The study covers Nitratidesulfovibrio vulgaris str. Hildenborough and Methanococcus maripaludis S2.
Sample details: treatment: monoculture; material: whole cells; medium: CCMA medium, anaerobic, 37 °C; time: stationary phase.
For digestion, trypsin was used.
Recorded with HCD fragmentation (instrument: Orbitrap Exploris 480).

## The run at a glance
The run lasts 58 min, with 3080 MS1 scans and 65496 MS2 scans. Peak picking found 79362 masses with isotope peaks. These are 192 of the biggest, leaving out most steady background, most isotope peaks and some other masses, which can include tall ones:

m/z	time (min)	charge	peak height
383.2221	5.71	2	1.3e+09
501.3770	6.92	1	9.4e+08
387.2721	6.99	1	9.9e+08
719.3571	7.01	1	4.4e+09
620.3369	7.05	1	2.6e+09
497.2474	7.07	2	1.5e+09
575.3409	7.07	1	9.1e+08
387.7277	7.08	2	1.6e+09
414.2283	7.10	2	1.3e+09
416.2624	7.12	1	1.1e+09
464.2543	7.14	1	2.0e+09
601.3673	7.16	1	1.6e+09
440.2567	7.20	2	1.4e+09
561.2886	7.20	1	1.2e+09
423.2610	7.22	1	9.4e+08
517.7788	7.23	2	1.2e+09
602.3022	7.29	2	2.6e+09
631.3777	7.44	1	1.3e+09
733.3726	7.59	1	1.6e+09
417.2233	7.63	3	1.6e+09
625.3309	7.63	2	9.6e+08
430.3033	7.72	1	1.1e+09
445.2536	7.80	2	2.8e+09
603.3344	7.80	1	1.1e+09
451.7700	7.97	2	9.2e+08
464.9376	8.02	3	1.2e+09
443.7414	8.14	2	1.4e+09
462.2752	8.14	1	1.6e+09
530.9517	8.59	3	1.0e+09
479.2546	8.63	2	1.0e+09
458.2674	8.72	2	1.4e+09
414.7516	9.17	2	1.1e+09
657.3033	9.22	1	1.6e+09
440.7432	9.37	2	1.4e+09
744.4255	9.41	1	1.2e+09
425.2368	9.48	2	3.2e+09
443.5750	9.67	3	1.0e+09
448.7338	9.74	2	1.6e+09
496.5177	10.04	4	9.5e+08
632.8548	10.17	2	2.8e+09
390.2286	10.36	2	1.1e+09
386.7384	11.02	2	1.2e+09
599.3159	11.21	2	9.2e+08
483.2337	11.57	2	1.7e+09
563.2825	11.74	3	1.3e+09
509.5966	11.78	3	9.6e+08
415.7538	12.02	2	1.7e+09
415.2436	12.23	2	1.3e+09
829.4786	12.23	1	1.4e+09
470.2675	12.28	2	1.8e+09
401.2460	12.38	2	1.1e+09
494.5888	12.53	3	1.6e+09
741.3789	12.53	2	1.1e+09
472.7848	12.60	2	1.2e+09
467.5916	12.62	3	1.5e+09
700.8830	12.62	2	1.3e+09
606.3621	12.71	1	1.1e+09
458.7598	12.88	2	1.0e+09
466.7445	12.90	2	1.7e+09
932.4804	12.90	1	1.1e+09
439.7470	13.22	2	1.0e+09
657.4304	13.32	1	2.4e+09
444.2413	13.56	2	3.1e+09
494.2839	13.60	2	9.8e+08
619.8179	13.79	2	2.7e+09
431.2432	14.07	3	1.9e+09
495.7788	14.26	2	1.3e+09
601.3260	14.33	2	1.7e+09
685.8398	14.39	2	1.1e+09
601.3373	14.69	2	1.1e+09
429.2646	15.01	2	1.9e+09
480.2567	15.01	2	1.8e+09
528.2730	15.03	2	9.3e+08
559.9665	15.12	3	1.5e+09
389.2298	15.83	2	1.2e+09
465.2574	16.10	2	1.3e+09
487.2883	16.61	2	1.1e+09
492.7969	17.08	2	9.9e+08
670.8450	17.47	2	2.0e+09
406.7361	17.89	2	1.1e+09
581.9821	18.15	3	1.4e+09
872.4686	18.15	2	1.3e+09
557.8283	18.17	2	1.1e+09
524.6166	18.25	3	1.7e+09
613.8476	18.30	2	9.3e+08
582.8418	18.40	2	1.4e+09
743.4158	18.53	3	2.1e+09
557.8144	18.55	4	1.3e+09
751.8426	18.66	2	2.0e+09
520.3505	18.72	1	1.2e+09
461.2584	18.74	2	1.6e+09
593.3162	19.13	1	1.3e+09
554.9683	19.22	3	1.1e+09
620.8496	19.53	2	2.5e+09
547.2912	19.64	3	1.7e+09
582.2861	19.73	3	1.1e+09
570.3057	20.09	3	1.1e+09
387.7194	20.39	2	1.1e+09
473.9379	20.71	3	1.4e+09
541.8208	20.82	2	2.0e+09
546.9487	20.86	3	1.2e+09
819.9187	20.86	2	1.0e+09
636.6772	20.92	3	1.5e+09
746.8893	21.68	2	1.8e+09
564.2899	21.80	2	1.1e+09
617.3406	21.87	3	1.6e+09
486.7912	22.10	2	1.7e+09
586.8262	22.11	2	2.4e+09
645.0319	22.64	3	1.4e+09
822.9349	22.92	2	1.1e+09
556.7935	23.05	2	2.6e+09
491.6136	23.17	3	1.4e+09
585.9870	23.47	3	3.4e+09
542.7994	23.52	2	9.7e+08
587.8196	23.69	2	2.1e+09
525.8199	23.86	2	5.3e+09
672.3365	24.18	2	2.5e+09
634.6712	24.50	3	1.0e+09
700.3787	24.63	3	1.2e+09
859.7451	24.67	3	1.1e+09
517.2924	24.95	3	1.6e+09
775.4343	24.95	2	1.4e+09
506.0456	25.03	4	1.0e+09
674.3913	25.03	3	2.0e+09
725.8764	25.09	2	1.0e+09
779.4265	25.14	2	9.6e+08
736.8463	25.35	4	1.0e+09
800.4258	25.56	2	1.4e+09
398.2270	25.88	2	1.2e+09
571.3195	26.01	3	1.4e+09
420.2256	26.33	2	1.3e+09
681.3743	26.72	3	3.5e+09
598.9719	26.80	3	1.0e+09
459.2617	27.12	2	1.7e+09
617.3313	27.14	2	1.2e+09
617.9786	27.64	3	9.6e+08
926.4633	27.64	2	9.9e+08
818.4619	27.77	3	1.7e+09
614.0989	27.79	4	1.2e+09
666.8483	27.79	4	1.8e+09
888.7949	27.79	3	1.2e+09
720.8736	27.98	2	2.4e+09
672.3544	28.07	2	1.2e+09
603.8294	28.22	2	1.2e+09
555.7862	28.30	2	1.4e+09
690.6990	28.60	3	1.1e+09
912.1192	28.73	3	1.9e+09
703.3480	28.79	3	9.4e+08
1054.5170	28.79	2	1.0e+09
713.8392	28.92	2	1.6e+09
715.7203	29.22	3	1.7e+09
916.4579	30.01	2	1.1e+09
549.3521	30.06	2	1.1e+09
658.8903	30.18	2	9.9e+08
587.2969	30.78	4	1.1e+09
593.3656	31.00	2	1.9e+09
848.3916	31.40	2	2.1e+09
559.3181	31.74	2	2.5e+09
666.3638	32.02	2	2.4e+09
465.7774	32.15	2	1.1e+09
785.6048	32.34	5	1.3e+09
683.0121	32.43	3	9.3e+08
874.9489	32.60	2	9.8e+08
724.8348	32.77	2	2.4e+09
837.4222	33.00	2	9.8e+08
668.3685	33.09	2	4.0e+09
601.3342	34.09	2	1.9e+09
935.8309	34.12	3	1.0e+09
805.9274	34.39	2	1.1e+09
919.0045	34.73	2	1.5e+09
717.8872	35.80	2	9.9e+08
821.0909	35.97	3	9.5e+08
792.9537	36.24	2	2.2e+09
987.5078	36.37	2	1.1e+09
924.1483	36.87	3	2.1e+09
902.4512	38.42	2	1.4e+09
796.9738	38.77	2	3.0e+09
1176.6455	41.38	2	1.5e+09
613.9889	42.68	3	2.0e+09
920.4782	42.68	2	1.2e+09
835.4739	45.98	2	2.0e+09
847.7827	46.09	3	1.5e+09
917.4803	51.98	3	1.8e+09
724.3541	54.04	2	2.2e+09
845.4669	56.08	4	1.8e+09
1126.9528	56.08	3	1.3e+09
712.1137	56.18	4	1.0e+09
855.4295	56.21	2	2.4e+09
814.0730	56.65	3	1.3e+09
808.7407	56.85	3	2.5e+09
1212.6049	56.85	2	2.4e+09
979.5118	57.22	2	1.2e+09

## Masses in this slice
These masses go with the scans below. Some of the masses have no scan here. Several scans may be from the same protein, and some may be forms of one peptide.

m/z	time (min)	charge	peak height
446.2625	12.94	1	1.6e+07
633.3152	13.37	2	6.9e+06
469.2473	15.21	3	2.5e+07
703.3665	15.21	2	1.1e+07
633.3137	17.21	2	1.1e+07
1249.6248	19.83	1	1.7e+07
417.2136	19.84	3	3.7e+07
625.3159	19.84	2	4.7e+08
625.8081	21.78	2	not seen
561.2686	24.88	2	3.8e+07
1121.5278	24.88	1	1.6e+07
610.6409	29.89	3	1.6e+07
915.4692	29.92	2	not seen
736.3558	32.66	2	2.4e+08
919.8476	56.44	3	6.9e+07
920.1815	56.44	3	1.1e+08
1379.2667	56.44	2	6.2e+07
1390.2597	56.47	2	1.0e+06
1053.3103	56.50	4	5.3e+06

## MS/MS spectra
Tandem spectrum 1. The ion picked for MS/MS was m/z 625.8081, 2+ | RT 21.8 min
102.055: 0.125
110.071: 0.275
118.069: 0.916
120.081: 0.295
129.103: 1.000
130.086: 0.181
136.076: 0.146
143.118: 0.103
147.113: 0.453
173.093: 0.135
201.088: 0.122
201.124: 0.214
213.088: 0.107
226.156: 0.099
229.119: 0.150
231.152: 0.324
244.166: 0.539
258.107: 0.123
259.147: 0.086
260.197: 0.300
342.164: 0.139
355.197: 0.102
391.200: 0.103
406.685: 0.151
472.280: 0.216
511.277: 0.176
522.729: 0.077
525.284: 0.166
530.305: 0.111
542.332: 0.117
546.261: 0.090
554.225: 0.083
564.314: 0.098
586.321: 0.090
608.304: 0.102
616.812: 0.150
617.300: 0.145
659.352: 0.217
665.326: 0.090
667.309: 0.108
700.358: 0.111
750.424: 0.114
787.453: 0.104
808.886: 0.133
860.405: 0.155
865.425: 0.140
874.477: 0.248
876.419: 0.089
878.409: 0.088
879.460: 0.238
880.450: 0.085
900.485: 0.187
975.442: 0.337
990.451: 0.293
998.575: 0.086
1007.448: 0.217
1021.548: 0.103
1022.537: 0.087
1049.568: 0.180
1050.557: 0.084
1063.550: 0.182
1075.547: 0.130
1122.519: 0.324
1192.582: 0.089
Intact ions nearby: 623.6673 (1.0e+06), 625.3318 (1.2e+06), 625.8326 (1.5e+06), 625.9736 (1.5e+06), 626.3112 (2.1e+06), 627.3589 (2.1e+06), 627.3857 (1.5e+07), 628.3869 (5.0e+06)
First choice: KFN[Deamidated]TEAWEPK
Confidence: 99%
Alternatives: nothing close
Protein: Small ribosomal subunit protein uS5 (rps5, Q6LXD3)
Peak assignments:
m/z 147.113: y1+
m/z 244.166: y2+
m/z 860.405: y7+
m/z 975.442: y8+
m/z 1122.519: y9+
m/z 391.200: b3+
m/z 878.409: b7+
m/z 1007.448: b8+
m/z 129.103: y1-H2O+
m/z 130.086: y1-NH3+
m/z 226.156: y2-H2O+
m/z 355.197: y3-H2O+
m/z 259.147: b2-NH3+
m/z 616.812: precursor-H2O++
m/z 617.300: precursor-NH3++
m/z 102.055: imm. E
m/z 120.081: imm. F

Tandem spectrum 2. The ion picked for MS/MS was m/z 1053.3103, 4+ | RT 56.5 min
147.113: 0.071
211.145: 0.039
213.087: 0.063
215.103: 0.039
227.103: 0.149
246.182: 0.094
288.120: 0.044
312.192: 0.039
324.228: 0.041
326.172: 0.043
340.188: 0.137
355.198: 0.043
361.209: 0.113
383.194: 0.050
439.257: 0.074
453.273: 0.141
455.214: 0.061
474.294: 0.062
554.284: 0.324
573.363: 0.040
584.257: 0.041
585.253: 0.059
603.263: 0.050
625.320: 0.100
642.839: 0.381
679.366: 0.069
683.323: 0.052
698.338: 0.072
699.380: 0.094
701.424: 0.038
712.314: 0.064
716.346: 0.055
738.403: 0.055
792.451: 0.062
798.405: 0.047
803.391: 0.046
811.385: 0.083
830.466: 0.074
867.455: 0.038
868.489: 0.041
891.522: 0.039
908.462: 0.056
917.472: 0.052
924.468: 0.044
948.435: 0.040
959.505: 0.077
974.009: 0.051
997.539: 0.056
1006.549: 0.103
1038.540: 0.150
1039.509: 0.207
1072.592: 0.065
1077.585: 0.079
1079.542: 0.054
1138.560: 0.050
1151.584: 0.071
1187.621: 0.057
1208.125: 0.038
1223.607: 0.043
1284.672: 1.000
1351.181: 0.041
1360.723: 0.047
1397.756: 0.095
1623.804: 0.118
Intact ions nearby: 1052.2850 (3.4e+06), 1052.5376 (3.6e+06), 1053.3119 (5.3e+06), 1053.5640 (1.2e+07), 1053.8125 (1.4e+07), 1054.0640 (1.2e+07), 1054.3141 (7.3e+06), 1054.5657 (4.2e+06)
First choice: EGTISDISYIMDKGLPLLEPEIVDALLPDLEEQVLDVK
Confidence: 99%
Alternatives: nothing close
Protein: Small ribosomal subunit protein uS5 (rps5, Q6LXD3)
Peak assignments:
m/z 147.113: y1+
m/z 246.182: y2+
m/z 361.209: y3+
m/z 474.294: y4+
m/z 573.363: y5+
m/z 701.424: y6+
m/z 830.466: y7+
m/z 959.505: y8+
m/z 1072.592: y9+
m/z 1187.621: y10+
m/z 1284.672: y11+
m/z 642.839: y11++
m/z 1397.756: y12+
m/z 699.380: y12++
m/z 288.120: b3+
m/z 603.263: b6+
m/z 716.346: b7+
m/z 1623.804: b15+
m/z 917.472: b17++
m/z 974.009: b18++
m/z 1038.540: b19++
m/z 1151.584: b21++
m/z 1208.125: b22++
m/z 383.194: b4-H2O+
m/z 585.253: b6-H2O+
m/z 698.338: b7-H2O+
m/z 948.435: b9-H2O+
m/z 908.462: b17-H2O++
m/z 211.145: int LP
m/z 213.087: int PD
m/z 215.103: int VD
m/z 227.103: int EP
m/z 324.228: int LPL
m/z 326.172: int LPD
m/z 340.188: int LEP
m/z 439.257: int PEIV
m/z 453.273: int PLLE
m/z 455.214: int PDLE
m/z 554.284: int PEIVD
m/z 584.257: int PDLEE
m/z 625.320: int PEIVDA
m/z 679.366: int PLLEPE
m/z 712.314: int PDLEEQ

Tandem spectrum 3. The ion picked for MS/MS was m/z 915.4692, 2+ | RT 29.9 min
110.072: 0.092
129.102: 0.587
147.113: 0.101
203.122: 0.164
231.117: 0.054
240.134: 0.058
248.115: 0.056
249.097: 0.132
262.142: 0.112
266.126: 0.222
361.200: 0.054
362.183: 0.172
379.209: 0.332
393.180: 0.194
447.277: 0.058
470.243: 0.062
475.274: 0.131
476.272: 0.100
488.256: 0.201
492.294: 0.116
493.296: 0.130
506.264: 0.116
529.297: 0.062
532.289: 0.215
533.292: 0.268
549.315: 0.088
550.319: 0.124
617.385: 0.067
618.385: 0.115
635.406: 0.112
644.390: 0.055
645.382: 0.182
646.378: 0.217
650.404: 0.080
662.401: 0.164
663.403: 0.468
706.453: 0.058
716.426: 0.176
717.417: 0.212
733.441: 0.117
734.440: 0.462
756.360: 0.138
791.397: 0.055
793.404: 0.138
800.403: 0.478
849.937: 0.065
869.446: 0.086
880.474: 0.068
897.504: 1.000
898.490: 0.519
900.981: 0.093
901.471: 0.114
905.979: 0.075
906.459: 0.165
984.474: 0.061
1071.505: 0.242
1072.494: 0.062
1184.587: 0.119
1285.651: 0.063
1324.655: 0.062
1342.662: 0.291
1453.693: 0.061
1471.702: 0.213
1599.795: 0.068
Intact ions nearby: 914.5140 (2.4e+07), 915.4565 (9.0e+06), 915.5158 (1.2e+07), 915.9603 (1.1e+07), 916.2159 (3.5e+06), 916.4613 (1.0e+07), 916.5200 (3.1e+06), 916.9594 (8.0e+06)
First choice: MVKEGTISDISYIMDK
Confidence: 90%
Alternatives: nothing close
Protein: Small ribosomal subunit protein uS5 (rps5, Q6LXD3)
Peak assignments:
m/z 147.113: y1+
m/z 262.142: y2+
m/z 393.180: y3+
m/z 506.264: y4+
m/z 756.360: y6+
m/z 869.446: y7+
m/z 984.474: y8+
m/z 1071.505: y9+
m/z 1184.587: y10+
m/z 1342.662: y12+
m/z 1471.702: y13+
m/z 1599.795: y14+
m/z 800.403: y14++
m/z 849.937: y15++
m/z 231.117: b2+
m/z 488.256: b4+
m/z 1324.655: b12+
m/z 129.102: y1-H2O+
m/z 1453.693: y13-H2O+
m/z 791.397: y14-H2O++
m/z 470.243: b4-H2O+
m/z 203.122: a2+
m/z 906.459: precursor-H2O++

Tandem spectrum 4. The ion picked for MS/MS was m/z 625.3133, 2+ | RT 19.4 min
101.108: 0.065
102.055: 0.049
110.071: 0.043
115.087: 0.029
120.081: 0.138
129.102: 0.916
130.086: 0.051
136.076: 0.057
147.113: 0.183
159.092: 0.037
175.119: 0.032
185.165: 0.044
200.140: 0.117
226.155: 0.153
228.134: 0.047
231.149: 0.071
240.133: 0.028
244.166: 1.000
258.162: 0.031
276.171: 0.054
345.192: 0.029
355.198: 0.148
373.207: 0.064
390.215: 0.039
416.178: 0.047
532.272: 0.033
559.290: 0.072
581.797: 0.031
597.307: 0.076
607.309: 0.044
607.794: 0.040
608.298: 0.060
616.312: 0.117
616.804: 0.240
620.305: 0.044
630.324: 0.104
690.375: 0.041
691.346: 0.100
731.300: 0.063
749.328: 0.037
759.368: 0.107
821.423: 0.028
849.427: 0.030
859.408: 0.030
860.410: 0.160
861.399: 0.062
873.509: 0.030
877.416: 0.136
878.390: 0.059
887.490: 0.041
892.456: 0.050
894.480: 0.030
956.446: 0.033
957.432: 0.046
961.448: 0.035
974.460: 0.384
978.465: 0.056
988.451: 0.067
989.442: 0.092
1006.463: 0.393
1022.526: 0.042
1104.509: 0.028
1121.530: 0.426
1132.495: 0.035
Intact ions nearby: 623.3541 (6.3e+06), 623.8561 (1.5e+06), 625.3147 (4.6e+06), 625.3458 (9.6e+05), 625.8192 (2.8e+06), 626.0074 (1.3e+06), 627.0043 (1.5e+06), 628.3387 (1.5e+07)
Relative to scan 1, this peptide measures about 0.99 Da lighter. Recurring here: that scan's y1+, y2+ and y7+. Shifted by that mass: that scan's b3+ to 390.215, b7+ to 877.416, b8+ to 1006.463, y8+ to 974.460, y9+ to 1121.530.
First choice: KFNTEAWEPK
Confidence: 99%
Alternatives: nothing close
Protein: Small ribosomal subunit protein uS5 (rps5, Q6LXD3)
Peak assignments:
m/z 147.113: y1+
m/z 244.166: y2+
m/z 373.207: y3+
m/z 559.290: y4+
m/z 630.324: y5+
m/z 759.368: y6+
m/z 860.410: y7+
m/z 974.460: y8+
m/z 1121.530: y9+
m/z 276.171: b2+
m/z 390.215: b3+
m/z 620.305: b5+
m/z 691.346: b6+
m/z 877.416: b7+
m/z 1006.463: b8+
m/z 129.102: y1-H2O+
m/z 130.086: y1-NH3+
m/z 226.155: y2-H2O+
m/z 355.198: y3-H2O+
m/z 956.446: y8-H2O+
m/z 957.432: y8-NH3+
m/z 1104.509: y9-NH3+
m/z 258.162: b2-H2O+
m/z 859.408: b7-H2O+
m/z 988.451: b8-H2O+
m/z 989.442: b8-NH3+
m/z 101.108: a1+
m/z 849.427: a7+
m/z 978.465: a8+
m/z 616.312: precursor-H2O++
m/z 616.804: precursor-NH3++
m/z 416.178: int NTEA
m/z 102.055: imm. E
m/z 120.081: imm. F
m/z 159.092: imm. W

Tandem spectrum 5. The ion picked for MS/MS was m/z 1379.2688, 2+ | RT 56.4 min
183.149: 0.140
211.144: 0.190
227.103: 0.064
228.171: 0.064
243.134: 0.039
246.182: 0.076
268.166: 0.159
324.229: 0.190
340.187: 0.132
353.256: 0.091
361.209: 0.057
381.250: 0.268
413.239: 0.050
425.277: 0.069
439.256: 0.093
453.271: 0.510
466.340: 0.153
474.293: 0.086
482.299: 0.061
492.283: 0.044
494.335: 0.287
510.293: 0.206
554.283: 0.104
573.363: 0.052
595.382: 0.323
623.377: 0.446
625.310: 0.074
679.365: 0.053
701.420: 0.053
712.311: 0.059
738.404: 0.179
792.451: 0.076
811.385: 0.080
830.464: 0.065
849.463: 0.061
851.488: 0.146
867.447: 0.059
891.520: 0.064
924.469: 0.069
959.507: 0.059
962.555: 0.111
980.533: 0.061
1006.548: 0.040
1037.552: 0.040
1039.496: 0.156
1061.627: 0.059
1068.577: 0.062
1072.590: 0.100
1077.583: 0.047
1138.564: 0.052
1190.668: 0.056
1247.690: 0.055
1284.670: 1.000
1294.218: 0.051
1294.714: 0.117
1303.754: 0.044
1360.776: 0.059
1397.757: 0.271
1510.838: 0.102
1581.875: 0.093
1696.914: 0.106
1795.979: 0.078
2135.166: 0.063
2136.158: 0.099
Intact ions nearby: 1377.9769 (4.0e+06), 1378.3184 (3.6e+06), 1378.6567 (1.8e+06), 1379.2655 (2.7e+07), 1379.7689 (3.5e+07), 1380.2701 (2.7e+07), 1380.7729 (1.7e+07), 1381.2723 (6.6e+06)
Against scan 2, the neutral mass is about 1452.69 Da lighter. Recurring here: scan 2's y4+, y5+, y6+, y7+, y8+, y9+, y11+ and y12+.
First choice: GLPLLEPEIVDALLPDLEEQVLDVK
Confidence: 99%
Alternatives: nothing close
Protein: Small ribosomal subunit protein uS5 (rps5, Q6LXD3)
Peak assignments:
m/z 246.182: y2+
m/z 361.209: y3+
m/z 474.293: y4+
m/z 573.363: y5+
m/z 701.420: y6+
m/z 830.464: y7+
m/z 959.507: y8+
m/z 1072.590: y9+
m/z 1284.670: y11+
m/z 1397.757: y12+
m/z 1510.838: y13+
m/z 1581.875: y14+
m/z 1696.914: y15+
m/z 1795.979: y16+
m/z 2135.166: y19+
m/z 1294.218: y23++
m/z 268.166: b3+
m/z 381.250: b4+
m/z 494.335: b5+
m/z 623.377: b6+
m/z 962.555: b9+
m/z 1061.627: b10+
m/z 1247.690: b12+
m/z 1360.776: b13+
m/z 228.171: y2-H2O+
m/z 353.256: a4+
m/z 466.340: a5+
m/z 595.382: a6+
m/z 183.149: int LP-CO
m/z 211.144: int LP
m/z 227.103: int EP
m/z 243.134: int LE
m/z 324.229: int LPL
m/z 340.187: int LEP
m/z 413.239: int DALL
m/z 439.256: int PEIV
m/z 453.271: int PLLE
m/z 554.283: int PEIVD
m/z 679.365: int PLLEPE
m/z 1294.714: y23++ isotope
m/z 2136.158: y19+ isotope

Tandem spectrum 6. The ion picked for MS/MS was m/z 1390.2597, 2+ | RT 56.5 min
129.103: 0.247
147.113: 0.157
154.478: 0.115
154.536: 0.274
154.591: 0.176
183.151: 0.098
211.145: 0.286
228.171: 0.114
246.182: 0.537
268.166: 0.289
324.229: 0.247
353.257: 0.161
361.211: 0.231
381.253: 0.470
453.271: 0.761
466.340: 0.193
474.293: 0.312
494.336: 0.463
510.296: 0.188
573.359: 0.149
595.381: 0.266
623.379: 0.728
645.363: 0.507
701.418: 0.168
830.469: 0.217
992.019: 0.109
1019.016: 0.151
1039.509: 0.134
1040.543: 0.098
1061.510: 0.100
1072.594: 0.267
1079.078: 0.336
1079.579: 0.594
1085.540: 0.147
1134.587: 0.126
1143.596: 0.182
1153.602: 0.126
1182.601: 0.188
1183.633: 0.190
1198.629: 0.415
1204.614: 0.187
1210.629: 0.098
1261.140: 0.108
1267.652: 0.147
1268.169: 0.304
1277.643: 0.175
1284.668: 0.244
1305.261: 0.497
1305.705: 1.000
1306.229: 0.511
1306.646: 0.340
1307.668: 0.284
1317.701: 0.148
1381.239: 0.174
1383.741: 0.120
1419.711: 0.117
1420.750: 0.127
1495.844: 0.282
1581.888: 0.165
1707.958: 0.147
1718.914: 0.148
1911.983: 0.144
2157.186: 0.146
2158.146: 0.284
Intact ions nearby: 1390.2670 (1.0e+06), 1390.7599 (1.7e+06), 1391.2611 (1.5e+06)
Relative to scan 5, the neutral mass is about 21.98 Da heavier. Recurring here: scan 5's y3+, y4+, y5+, y6+, y7+, y9+, y11+ and y14+. Shifted by that mass: scan 5's y15+ to 1718.914.
First choice: GLPLLEPEIVDALLPDLEEQVLDVK, carrying a sodium ion in place of a proton (+21.982 Da) at an undetermined site
Confidence: 90%
Alternatives: nothing close
Protein: Small ribosomal subunit protein uS5 (rps5, Q6LXD3)
Peak assignments:
m/z 147.113: y1+
m/z 246.182: y2+
m/z 361.211: y3+
m/z 474.293: y4+
m/z 573.359: y5+
m/z 701.418: y6+
m/z 830.469: y7+
m/z 1072.594: y9+
m/z 1284.668: y11+
m/z 1581.888: y14+
m/z 1718.914: y15+
m/z 1079.078: y19++
m/z 1143.596: y20++
m/z 268.166: b3+
m/z 381.253: b4+
m/z 494.336: b5+
m/z 623.379: b6+
m/z 1198.629: b11+
m/z 1495.844: b14+
m/z 129.103: y1-H2O+
m/z 228.171: y2-H2O+
m/z 1267.652: y11-NH3+
m/z 1134.587: y20-H2O++
m/z 353.257: a4+
m/z 466.340: a5+
m/z 595.381: a6+
m/z 1381.239: precursor-H2O++
m/z 324.229: int LPL
m/z 453.271: int PLLE
m/z 1079.579: y19++ isotope

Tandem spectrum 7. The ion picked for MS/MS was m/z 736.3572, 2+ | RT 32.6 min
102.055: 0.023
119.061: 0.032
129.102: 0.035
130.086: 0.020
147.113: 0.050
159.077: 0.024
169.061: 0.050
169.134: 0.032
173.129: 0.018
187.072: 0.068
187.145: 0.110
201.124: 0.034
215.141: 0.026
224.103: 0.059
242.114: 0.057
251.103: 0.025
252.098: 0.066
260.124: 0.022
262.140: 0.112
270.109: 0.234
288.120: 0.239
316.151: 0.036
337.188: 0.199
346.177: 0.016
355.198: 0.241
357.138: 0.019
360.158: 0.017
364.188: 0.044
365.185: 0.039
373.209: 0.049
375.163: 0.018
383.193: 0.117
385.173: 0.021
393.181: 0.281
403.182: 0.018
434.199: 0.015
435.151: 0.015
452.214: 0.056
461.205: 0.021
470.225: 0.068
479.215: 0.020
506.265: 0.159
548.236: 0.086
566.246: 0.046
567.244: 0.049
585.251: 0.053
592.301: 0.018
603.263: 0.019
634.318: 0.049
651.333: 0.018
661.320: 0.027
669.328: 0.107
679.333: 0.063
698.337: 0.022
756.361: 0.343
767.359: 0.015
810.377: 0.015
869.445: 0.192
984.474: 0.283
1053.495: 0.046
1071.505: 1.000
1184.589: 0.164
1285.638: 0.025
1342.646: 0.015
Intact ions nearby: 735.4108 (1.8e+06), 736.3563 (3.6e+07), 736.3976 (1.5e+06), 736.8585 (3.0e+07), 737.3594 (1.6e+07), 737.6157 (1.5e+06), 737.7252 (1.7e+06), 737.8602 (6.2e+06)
Compared with scan 3, this peptide measures about 358.22 Da lighter. Shared peaks include that scan's y3+, y4+, y6+, y7+, y8+, y9+, y10+ and y12+.
First choice: EGTISDISYIMDK
Confidence: 99%
Alternatives: nothing close
Protein: Small ribosomal subunit protein uS5 (rps5, Q6LXD3)
Peak assignments:
m/z 147.113: y1+
m/z 262.140: y2+
m/z 393.181: y3+
m/z 506.265: y4+
m/z 669.328: y5+
m/z 756.361: y6+
m/z 869.445: y7+
m/z 984.474: y8+
m/z 1071.505: y9+
m/z 1184.589: y10+
m/z 1285.638: y11+
m/z 1342.646: y12+
m/z 187.072: b2+
m/z 288.120: b3+
m/z 603.263: b6+
m/z 129.102: y1-H2O+
m/z 130.086: y1-NH3+
m/z 1053.495: y9-H2O+
m/z 634.318: y11-H2O++
m/z 169.061: b2-H2O+
m/z 270.109: b3-H2O+
m/z 383.193: b4-H2O+
m/z 470.225: b5-H2O+
m/z 585.251: b6-H2O+
m/z 698.337: b7-H2O+
m/z 102.055: a1+
m/z 159.077: a2+
m/z 260.124: a3+
m/z 173.129: int IS-CO
m/z 187.145: int TI-CO
m/z 201.124: int IS
m/z 215.141: int TI
m/z 251.103: int SY
m/z 316.151: int ISD
m/z 346.177: int ISY-H2O
m/z 360.158: int IMD
m/z 364.188: int ISY
m/z 403.182: int SDIS
m/z 479.215: int DISY

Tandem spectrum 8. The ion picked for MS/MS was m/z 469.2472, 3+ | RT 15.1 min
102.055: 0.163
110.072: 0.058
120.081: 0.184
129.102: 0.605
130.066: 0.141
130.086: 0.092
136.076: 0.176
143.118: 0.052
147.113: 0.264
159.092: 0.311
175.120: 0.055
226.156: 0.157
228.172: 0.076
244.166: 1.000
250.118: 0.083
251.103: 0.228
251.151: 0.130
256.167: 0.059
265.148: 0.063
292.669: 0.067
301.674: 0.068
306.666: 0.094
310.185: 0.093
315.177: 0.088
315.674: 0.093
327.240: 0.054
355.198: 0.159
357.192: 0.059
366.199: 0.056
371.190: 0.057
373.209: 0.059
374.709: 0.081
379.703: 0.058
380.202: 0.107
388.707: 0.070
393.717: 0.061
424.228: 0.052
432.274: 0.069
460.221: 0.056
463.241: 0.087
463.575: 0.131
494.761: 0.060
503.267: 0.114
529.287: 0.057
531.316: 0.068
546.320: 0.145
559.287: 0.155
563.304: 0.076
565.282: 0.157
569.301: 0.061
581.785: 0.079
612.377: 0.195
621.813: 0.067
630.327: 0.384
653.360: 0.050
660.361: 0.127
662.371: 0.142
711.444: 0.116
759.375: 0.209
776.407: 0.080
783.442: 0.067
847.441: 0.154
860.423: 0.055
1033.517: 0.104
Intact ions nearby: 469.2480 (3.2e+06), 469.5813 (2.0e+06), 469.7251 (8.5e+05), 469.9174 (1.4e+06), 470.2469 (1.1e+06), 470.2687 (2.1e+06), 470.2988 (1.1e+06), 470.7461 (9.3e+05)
Relative to scan 4, this peptide measures about 156.11 Da heavier. Shared peaks include scan 4's y1+, y2+, y3+, y4+, y5+, y6+ and y7+. Shifted by that mass: that scan's b2+ to 432.274 (b3+ here), b3+ to 546.320 (b4+ here), b5+ to 776.407 (b6+ here), b6+ to 847.441 (b7+ here), b7+ to 1033.517 (b8+ here).
First choice: RKFNTEAWEPK
Confidence: 99%
Alternatives: nothing close
Protein: Small ribosomal subunit protein uS5 (rps5, Q6LXD3)
Peak assignments:
m/z 147.113: y1+
m/z 244.166: y2+
m/z 373.209: y3+
m/z 559.287: y4+
m/z 630.327: y5+
m/z 759.375: y6+
m/z 860.423: y7+
m/z 432.274: b3+
m/z 546.320: b4+
m/z 776.407: b6+
m/z 388.707: b6++
m/z 847.441: b7+
m/z 424.228: b7++
m/z 1033.517: b8+
m/z 581.785: b9++
m/z 129.102: y1-H2O+
m/z 130.086: y1-NH3+
m/z 226.156: y2-H2O+
m/z 355.198: y3-H2O+
m/z 306.666: y5-H2O++
m/z 529.287: b4-NH3+
m/z 265.148: b4-NH3++
m/z 315.177: b5-H2O++
m/z 315.674: b5-NH3++
m/z 379.703: b6-H2O++
m/z 463.241: precursor-H2O+++
m/z 463.575: precursor-NH3+++
m/z 102.055: imm. E
m/z 120.081: imm. F
m/z 159.092: imm. W

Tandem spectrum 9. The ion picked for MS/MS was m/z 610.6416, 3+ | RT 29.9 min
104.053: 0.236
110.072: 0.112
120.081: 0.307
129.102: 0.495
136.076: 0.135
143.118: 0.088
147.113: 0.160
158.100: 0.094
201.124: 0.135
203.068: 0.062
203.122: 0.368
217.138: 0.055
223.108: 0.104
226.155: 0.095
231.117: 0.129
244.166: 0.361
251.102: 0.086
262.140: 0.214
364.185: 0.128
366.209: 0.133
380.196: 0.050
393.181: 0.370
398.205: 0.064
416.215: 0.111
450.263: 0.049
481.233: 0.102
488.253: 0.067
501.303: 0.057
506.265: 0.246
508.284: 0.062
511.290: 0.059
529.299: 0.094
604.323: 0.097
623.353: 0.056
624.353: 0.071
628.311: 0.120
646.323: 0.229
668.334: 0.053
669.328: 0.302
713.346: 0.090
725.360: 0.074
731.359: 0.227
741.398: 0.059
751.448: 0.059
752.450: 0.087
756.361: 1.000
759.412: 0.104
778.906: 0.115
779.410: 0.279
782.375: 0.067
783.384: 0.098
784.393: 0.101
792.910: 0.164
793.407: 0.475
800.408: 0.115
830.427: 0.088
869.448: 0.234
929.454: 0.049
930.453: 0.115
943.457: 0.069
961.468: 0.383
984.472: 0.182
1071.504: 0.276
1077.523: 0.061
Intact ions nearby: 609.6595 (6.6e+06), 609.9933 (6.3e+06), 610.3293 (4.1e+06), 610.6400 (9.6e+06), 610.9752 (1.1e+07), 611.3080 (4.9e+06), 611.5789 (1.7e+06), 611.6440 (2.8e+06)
The same neutral mass as scan 3, in a different charge state and at about the same time. The peaks in common include scan 3's y2+, y3+, y4+, y6+, y7+, y8+, y9+ and y14++.
First choice: MVKEGTISDISYIMDK
Confidence: 99%
Alternatives: nothing close
Protein: Small ribosomal subunit protein uS5 (rps5, Q6LXD3)
Peak assignments:
m/z 147.113: y1+
m/z 262.140: y2+
m/z 393.181: y3+
m/z 506.265: y4+
m/z 669.328: y5+
m/z 756.361: y6+
m/z 869.448: y7+
m/z 984.472: y8+
m/z 1071.504: y9+
m/z 800.408: y14++
m/z 231.117: b2+
m/z 488.253: b4+
m/z 646.323: b6+
m/z 759.412: b7+
m/z 961.468: b9+
m/z 481.233: b9++
m/z 129.102: y1-H2O+
m/z 628.311: b6-H2O+
m/z 741.398: b7-H2O+
m/z 943.457: b9-H2O+
m/z 203.122: a2+
m/z 201.124: int IS
m/z 203.068: int SD
m/z 223.108: int SY-CO
m/z 251.102: int SY
m/z 364.185: int ISY
m/z 416.215: int KEGT
m/z 104.053: imm. M
m/z 136.076: imm. Y

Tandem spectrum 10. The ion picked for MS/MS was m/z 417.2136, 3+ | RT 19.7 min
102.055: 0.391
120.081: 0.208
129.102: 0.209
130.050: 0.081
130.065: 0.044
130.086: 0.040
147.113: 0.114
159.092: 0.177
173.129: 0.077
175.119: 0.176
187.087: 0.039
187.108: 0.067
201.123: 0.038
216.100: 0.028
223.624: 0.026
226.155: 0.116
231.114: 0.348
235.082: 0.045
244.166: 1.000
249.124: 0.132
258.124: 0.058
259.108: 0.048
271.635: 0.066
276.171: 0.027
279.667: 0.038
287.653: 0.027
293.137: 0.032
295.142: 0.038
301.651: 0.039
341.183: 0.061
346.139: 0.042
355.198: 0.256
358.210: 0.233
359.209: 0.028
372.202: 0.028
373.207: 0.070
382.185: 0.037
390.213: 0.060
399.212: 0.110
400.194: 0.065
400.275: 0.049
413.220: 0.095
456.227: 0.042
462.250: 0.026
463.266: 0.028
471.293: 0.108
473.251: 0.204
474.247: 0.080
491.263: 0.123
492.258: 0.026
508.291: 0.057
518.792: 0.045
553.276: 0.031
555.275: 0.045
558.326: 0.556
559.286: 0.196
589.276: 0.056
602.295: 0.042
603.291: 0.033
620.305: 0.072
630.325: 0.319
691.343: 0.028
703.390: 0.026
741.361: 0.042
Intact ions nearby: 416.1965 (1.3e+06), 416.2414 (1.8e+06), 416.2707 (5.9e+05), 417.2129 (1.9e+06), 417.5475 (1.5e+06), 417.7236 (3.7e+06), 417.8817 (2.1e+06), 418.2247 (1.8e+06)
Same neutral mass as scan 4, in a different charge state and at about the same time. Shared peaks include scan 4's b3+, b5+, b6+, y1+, y2+, y3+, y4+ and y5+.
First choice: KFNTEAWEPK
Confidence: 99%
Alternatives: nothing close
Protein: Small ribosomal subunit protein uS5 (rps5, Q6LXD3)
Peak assignments:
m/z 147.113: y1+
m/z 244.166: y2+
m/z 373.207: y3+
m/z 187.108: y3++
m/z 559.286: y4+
m/z 630.325: y5+
m/z 276.171: b2+
m/z 390.213: b3+
m/z 491.263: b4+
m/z 620.305: b5+
m/z 691.343: b6+
m/z 129.102: y1-H2O+
m/z 130.086: y1-NH3+
m/z 226.155: y2-H2O+
m/z 355.198: y3-H2O+
m/z 271.635: y4-NH3++
m/z 741.361: y6-H2O+
m/z 372.202: b3-H2O+
m/z 473.251: b4-H2O+
m/z 602.295: b5-H2O+
m/z 301.651: b5-H2O++
m/z 463.266: a4+
m/z 216.100: int NT
m/z 258.124: int AW
m/z 102.055: imm. E
m/z 120.081: imm. F
m/z 159.092: imm. W

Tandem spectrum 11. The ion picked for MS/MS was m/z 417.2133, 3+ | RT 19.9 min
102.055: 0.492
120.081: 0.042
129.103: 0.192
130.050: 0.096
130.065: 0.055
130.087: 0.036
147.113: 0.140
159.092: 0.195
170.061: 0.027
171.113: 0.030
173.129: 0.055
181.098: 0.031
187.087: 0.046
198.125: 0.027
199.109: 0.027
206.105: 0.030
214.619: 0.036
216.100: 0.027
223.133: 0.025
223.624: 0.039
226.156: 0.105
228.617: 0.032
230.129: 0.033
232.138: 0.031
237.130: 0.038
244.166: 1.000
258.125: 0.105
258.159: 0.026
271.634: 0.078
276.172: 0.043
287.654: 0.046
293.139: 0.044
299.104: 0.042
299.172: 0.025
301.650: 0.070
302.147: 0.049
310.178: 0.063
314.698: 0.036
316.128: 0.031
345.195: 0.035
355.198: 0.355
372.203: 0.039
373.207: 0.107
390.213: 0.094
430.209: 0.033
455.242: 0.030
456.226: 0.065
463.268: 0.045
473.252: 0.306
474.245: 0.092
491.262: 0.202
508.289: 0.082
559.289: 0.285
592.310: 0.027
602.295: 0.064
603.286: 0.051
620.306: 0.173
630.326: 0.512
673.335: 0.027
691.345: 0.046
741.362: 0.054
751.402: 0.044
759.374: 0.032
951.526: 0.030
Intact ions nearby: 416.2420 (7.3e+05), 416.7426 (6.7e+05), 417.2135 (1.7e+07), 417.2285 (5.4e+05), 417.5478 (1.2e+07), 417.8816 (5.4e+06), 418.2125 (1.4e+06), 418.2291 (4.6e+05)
Same precursor as scan 10 and at about the same time. Recurring here: that scan's b4+, b5+, b6+, y1+, y2+, y3+, y4+ and y5+.
First choice: KFNTEAWEPK
Confidence: 99%
Alternatives: nothing close
Protein: Small ribosomal subunit protein uS5 (rps5, Q6LXD3)
Peak assignments:
m/z 147.113: y1+
m/z 244.166: y2+
m/z 373.207: y3+
m/z 559.289: y4+
m/z 630.326: y5+
m/z 759.374: y6+
m/z 276.172: b2+
m/z 390.213: b3+
m/z 491.262: b4+
m/z 620.306: b5+
m/z 691.345: b6+
m/z 129.103: y1-H2O+
m/z 130.087: y1-NH3+
m/z 226.156: y2-H2O+
m/z 355.198: y3-H2O+
m/z 271.634: y4-NH3++
m/z 741.362: y6-H2O+
m/z 258.159: b2-H2O+
m/z 372.203: b3-H2O+
m/z 473.252: b4-H2O+
m/z 237.130: b4-H2O++
m/z 602.295: b5-H2O+
m/z 603.286: b5-NH3+
m/z 301.650: b5-H2O++
m/z 302.147: b5-NH3++
m/z 673.335: b6-H2O+
m/z 430.209: b7-H2O++
m/z 463.268: a4+
m/z 592.310: a5+
m/z 216.100: int NT
m/z 230.129: int AW-CO
m/z 258.125: int AW
m/z 316.128: int WE
m/z 102.055: imm. E
m/z 120.081: imm. F
m/z 159.092: imm. W

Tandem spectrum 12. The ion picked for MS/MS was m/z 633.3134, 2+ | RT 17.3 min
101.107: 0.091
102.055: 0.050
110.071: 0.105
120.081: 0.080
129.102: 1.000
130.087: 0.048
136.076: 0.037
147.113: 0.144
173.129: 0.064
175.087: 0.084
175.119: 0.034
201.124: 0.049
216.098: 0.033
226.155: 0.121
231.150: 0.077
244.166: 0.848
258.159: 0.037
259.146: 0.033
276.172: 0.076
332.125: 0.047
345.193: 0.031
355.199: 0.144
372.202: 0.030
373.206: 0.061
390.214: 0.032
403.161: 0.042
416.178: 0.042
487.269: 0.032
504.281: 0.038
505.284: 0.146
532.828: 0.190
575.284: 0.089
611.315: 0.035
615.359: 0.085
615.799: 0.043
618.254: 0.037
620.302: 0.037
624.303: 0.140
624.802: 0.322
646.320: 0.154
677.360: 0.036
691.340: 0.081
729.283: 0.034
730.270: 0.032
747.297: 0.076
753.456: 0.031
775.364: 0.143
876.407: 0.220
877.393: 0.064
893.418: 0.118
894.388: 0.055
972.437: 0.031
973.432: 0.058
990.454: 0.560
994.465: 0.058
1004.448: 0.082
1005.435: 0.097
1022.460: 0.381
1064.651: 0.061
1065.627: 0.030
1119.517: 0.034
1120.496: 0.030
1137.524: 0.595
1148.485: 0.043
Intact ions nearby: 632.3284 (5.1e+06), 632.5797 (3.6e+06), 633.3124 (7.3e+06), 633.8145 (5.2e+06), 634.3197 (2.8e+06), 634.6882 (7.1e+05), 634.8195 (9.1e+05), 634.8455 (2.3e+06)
Relative to scan 10, the neutral mass is about 15.99 Da heavier. The peaks in common include scan 10's b2+, b3+, b5+, b6+, y1+, y2+ and y3+. Moved by the same mass: that scan's y4+ to 575.284, y5+ to 646.320.
First choice: KFNTEAW[Oxidation]EPK
Confidence: 90%
Alternatives: nothing close
Protein: Small ribosomal subunit protein uS5 (rps5, Q6LXD3)
Peak assignments:
m/z 147.113: y1+
m/z 244.166: y2+
m/z 373.206: y3+
m/z 575.284: y4+
m/z 646.320: y5+
m/z 775.364: y6+
m/z 876.407: y7+
m/z 990.454: y8+
m/z 1137.524: y9+
m/z 276.172: b2+
m/z 390.214: b3+
m/z 620.302: b5+
m/z 691.340: b6+
m/z 893.418: b7+
m/z 1022.460: b8+
m/z 1119.517: b9+
m/z 129.102: y1-H2O+
m/z 130.087: y1-NH3+
m/z 226.155: y2-H2O+
m/z 355.199: y3-H2O+
m/z 972.437: y8-H2O+
m/z 973.432: y8-NH3+
m/z 1120.496: y9-NH3+
m/z 258.159: b2-H2O+
m/z 259.146: b2-NH3+
m/z 372.202: b3-H2O+
m/z 1004.448: b8-H2O+
m/z 1005.435: b8-NH3+
m/z 101.107: a1+
m/z 994.465: a8+
m/z 624.303: precursor-H2O++
m/z 624.802: precursor-NH3++
m/z 216.098: int NT
m/z 332.125: int W[Oxidation]E
m/z 403.161: int EAW[Oxidation]
m/z 416.178: int NTEA
m/z 102.055: imm. E
m/z 120.081: imm. F

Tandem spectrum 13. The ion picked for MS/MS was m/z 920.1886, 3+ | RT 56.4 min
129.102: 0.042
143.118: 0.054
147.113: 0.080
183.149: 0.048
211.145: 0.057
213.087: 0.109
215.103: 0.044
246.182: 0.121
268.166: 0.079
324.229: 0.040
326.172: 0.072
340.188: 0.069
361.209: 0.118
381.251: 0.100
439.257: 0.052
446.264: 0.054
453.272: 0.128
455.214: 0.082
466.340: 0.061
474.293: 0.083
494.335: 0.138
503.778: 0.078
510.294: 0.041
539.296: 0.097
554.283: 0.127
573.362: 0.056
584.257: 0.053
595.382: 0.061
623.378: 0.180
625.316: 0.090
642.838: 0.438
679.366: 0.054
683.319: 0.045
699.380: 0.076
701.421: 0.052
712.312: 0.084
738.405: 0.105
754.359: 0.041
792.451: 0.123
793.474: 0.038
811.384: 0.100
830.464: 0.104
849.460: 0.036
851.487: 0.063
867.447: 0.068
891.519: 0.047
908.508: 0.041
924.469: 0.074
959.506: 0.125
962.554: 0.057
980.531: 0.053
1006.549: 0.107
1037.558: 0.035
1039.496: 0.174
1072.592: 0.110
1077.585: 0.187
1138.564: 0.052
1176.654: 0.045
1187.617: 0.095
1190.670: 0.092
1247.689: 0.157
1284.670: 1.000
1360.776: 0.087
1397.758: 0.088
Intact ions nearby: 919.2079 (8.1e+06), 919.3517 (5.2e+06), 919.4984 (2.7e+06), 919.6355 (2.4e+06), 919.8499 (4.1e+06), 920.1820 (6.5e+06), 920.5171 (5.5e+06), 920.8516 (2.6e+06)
First choice: GLPLLEPEIVDALLPDLEEQVLDVK picked at isotope +1
Confidence: 95%
Alternatives: nothing close
Protein: Small ribosomal subunit protein uS5 (rps5, Q6LXD3)
Peak assignments:
m/z 147.113: y1+
m/z 246.182: y2+
m/z 361.209: y3+
m/z 474.293: y4+
m/z 573.362: y5+
m/z 701.421: y6+
m/z 830.464: y7+
m/z 959.506: y8+
m/z 1072.592: y9+
m/z 1187.617: y10+
m/z 1284.670: y11+
m/z 642.838: y11++
m/z 1397.758: y12+
m/z 699.380: y12++
m/z 268.166: b3+
m/z 381.251: b4+
m/z 494.335: b5+
m/z 623.378: b6+
m/z 962.554: b9+
m/z 1176.654: b11+
m/z 1247.689: b12+
m/z 1360.776: b13+
m/z 129.102: y1-H2O+
m/z 143.118: a2+
m/z 466.340: a5+
m/z 595.382: a6+
m/z 183.149: int LP-CO
m/z 211.145: int LP
m/z 213.087: int PD
m/z 215.103: int VD
m/z 324.229: int LPL
m/z 326.172: int LPD
m/z 340.188: int LEP
m/z 439.257: int PEIV
m/z 453.272: int PLLE
m/z 455.214: int PDLE
m/z 554.283: int PEIVD
m/z 584.257: int PDLEE
m/z 625.316: int PEIVDA
m/z 679.366: int PLLEPE
m/z 712.312: int PDLEEQ

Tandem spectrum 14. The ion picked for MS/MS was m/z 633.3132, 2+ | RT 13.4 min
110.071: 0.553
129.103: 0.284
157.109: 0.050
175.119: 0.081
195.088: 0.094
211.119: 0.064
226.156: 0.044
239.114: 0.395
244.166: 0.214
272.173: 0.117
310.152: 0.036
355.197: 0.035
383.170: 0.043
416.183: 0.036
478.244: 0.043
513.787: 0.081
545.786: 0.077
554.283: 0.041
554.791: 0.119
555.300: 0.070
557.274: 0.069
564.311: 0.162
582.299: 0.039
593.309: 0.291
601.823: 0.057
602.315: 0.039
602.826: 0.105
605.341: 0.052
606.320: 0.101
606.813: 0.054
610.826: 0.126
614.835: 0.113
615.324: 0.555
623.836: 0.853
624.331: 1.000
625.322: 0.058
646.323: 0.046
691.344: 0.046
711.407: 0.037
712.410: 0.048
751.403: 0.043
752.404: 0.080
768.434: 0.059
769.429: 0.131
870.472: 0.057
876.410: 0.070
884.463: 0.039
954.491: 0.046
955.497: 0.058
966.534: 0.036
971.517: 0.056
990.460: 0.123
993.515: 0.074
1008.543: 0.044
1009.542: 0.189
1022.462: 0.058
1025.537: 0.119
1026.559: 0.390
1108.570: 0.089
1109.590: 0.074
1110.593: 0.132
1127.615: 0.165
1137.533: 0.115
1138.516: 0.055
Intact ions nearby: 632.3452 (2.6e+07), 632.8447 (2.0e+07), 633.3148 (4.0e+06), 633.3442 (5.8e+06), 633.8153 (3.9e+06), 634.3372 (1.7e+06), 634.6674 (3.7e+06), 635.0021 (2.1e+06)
First choice: KFNTEAW[Oxidation]EPK
Confidence: 40%
Alternatives: something else, 60%
Protein: Small ribosomal subunit protein uS5 (rps5, Q6LXD3), if the peptide is right
Peak assignments:
m/z 244.166: y2+
m/z 646.323: y5+
m/z 876.410: y7+
m/z 990.460: y8+
m/z 1137.533: y9+
m/z 691.344: b6+
m/z 1022.462: b8+
m/z 129.103: y1-H2O+
m/z 226.156: y2-H2O+
m/z 355.197: y3-H2O+
m/z 557.274: y4-H2O+

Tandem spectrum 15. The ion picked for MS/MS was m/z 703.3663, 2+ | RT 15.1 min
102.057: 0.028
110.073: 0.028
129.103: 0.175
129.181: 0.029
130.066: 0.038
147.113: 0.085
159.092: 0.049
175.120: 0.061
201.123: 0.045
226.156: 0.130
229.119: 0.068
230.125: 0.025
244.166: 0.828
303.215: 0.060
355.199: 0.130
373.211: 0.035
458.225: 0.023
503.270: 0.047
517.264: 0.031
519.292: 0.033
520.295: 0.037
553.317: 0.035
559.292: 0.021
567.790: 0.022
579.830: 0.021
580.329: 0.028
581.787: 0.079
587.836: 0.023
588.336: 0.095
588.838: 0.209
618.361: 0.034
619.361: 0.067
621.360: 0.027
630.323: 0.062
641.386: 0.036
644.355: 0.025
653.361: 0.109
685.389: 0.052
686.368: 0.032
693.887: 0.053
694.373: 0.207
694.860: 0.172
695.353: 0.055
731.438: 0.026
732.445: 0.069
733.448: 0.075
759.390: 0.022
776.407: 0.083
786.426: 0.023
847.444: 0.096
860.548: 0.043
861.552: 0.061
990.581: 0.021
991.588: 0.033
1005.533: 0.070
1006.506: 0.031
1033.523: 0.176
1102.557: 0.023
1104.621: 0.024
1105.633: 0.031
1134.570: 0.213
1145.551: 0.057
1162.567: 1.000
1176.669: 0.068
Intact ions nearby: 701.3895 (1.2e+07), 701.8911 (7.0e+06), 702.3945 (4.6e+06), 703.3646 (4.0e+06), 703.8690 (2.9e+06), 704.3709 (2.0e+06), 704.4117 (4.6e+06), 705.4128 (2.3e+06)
Same neutral mass as scan 8, in a different charge state and at about the same time. The peaks in common include scan 8's b7+, b8+, b9++, y1+, y2+, y3+, y4+ and y5+.
First choice: RKFNTEAWEPK
Confidence: 99%
Alternatives: nothing close
Protein: Small ribosomal subunit protein uS5 (rps5, Q6LXD3)
Peak assignments:
m/z 147.113: y1+
m/z 244.166: y2+
m/z 373.211: y3+
m/z 559.292: y4+
m/z 630.323: y5+
m/z 776.407: b6+
m/z 847.444: b7+
m/z 1033.523: b8+
m/z 517.264: b8++
m/z 1162.567: b9+
m/z 581.787: b9++
m/z 129.103: y1-H2O+
m/z 226.156: y2-H2O+
m/z 355.199: y3-H2O+
m/z 1005.533: a8+
m/z 1134.570: a9+
m/z 102.057: imm. E
m/z 159.092: imm. W

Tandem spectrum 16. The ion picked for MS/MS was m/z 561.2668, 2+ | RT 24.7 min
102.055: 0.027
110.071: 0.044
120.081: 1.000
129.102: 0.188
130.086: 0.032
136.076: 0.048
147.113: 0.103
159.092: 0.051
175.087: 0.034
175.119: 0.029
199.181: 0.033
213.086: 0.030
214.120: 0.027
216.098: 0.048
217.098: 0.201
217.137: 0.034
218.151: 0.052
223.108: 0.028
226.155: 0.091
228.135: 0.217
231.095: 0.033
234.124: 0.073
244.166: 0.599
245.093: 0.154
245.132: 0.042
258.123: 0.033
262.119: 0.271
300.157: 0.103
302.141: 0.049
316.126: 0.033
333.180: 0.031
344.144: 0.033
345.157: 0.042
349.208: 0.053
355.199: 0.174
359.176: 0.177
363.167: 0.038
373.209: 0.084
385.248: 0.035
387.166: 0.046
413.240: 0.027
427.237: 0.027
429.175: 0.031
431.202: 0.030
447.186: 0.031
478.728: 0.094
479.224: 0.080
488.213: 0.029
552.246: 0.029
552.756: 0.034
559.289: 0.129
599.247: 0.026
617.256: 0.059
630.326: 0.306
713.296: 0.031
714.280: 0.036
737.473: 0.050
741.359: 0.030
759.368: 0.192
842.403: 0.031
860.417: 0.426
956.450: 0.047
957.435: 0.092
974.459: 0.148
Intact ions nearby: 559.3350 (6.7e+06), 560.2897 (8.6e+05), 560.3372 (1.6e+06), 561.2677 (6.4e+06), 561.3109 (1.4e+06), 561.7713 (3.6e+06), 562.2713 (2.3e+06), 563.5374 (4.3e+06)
Against scan 4, the neutral mass is about 128.09 Da lighter. The peaks in common include that scan's y1+, y2+, y3+, y4+, y5+, y6+, y7+ and y8+. Shifted by that mass: scan 4's b3+ to 262.119 (b2+ here).
First choice: FNTEAWEPK
Confidence: 99%
Alternatives: nothing close
Protein: Small ribosomal subunit protein uS5 (rps5, Q6LXD3)
Peak assignments:
m/z 147.113: y1+
m/z 244.166: y2+
m/z 373.209: y3+
m/z 559.289: y4+
m/z 630.326: y5+
m/z 759.368: y6+
m/z 860.417: y7+
m/z 974.459: y8+
m/z 262.119: b2+
m/z 363.167: b3+
m/z 129.102: y1-H2O+
m/z 130.086: y1-NH3+
m/z 226.155: y2-H2O+
m/z 355.199: y3-H2O+
m/z 741.359: y6-H2O+
m/z 842.403: y7-H2O+
m/z 956.450: y8-H2O+
m/z 957.435: y8-NH3+
m/z 478.728: y8-H2O++
m/z 479.224: y8-NH3++
m/z 245.093: b2-NH3+
m/z 345.157: b3-H2O+
m/z 234.124: a2+
m/z 552.756: precursor-NH3++
m/z 216.098: int NT
m/z 258.123: int AW
m/z 387.166: int EAW
m/z 488.213: int TEAW
m/z 102.055: imm. E
m/z 120.081: imm. F
m/z 159.092: imm. W

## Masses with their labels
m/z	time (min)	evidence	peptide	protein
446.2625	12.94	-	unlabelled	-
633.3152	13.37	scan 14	KFNTEAW[Oxidation]EPK (only a guess)	rps5, if the peptide is right
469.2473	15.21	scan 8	RKFNTEAWEPK	rps5
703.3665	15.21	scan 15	RKFNTEAWEPK	rps5
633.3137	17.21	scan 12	KFNTEAW[Oxidation]EPK	rps5
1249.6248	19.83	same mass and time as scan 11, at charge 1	KFNTEAWEPK	rps5
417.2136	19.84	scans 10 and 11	KFNTEAWEPK	rps5
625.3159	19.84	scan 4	KFNTEAWEPK	rps5
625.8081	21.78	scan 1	KFN[Deamidated]TEAWEPK	rps5
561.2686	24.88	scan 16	FNTEAWEPK	rps5
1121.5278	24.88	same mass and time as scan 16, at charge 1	FNTEAWEPK	rps5
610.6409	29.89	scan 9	MVKEGTISDISYIMDK	rps5
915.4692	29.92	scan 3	MVKEGTISDISYIMDK	rps5
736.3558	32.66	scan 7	EGTISDISYIMDK	rps5
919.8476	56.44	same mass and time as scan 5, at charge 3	GLPLLEPEIVDALLPDLEEQVLDVK	rps5
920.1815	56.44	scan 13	GLPLLEPEIVDALLPDLEEQVLDVK picked at isotope +1	rps5
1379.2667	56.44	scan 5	GLPLLEPEIVDALLPDLEEQVLDVK	rps5
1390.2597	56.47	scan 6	GLPLLEPEIVDALLPDLEEQVLDVK with a sodium ion in place of a proton (+21.982 Da); the site is not settled	rps5
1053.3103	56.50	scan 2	EGTISDISYIMDKGLPLLEPEIVDALLPDLEEQVLDVK	rps5

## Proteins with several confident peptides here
- Scans 1, 2, 3, 4, 5, 6, 7, 8, 9, 10, 11, 12, 13, 15 and 16: 7 peptides of Small ribosomal subunit protein uS5 (rps5, Q6LXD3). These scans cover residues 9-19 and 25-65 of its 225 residues. Scan 14 may belong here too.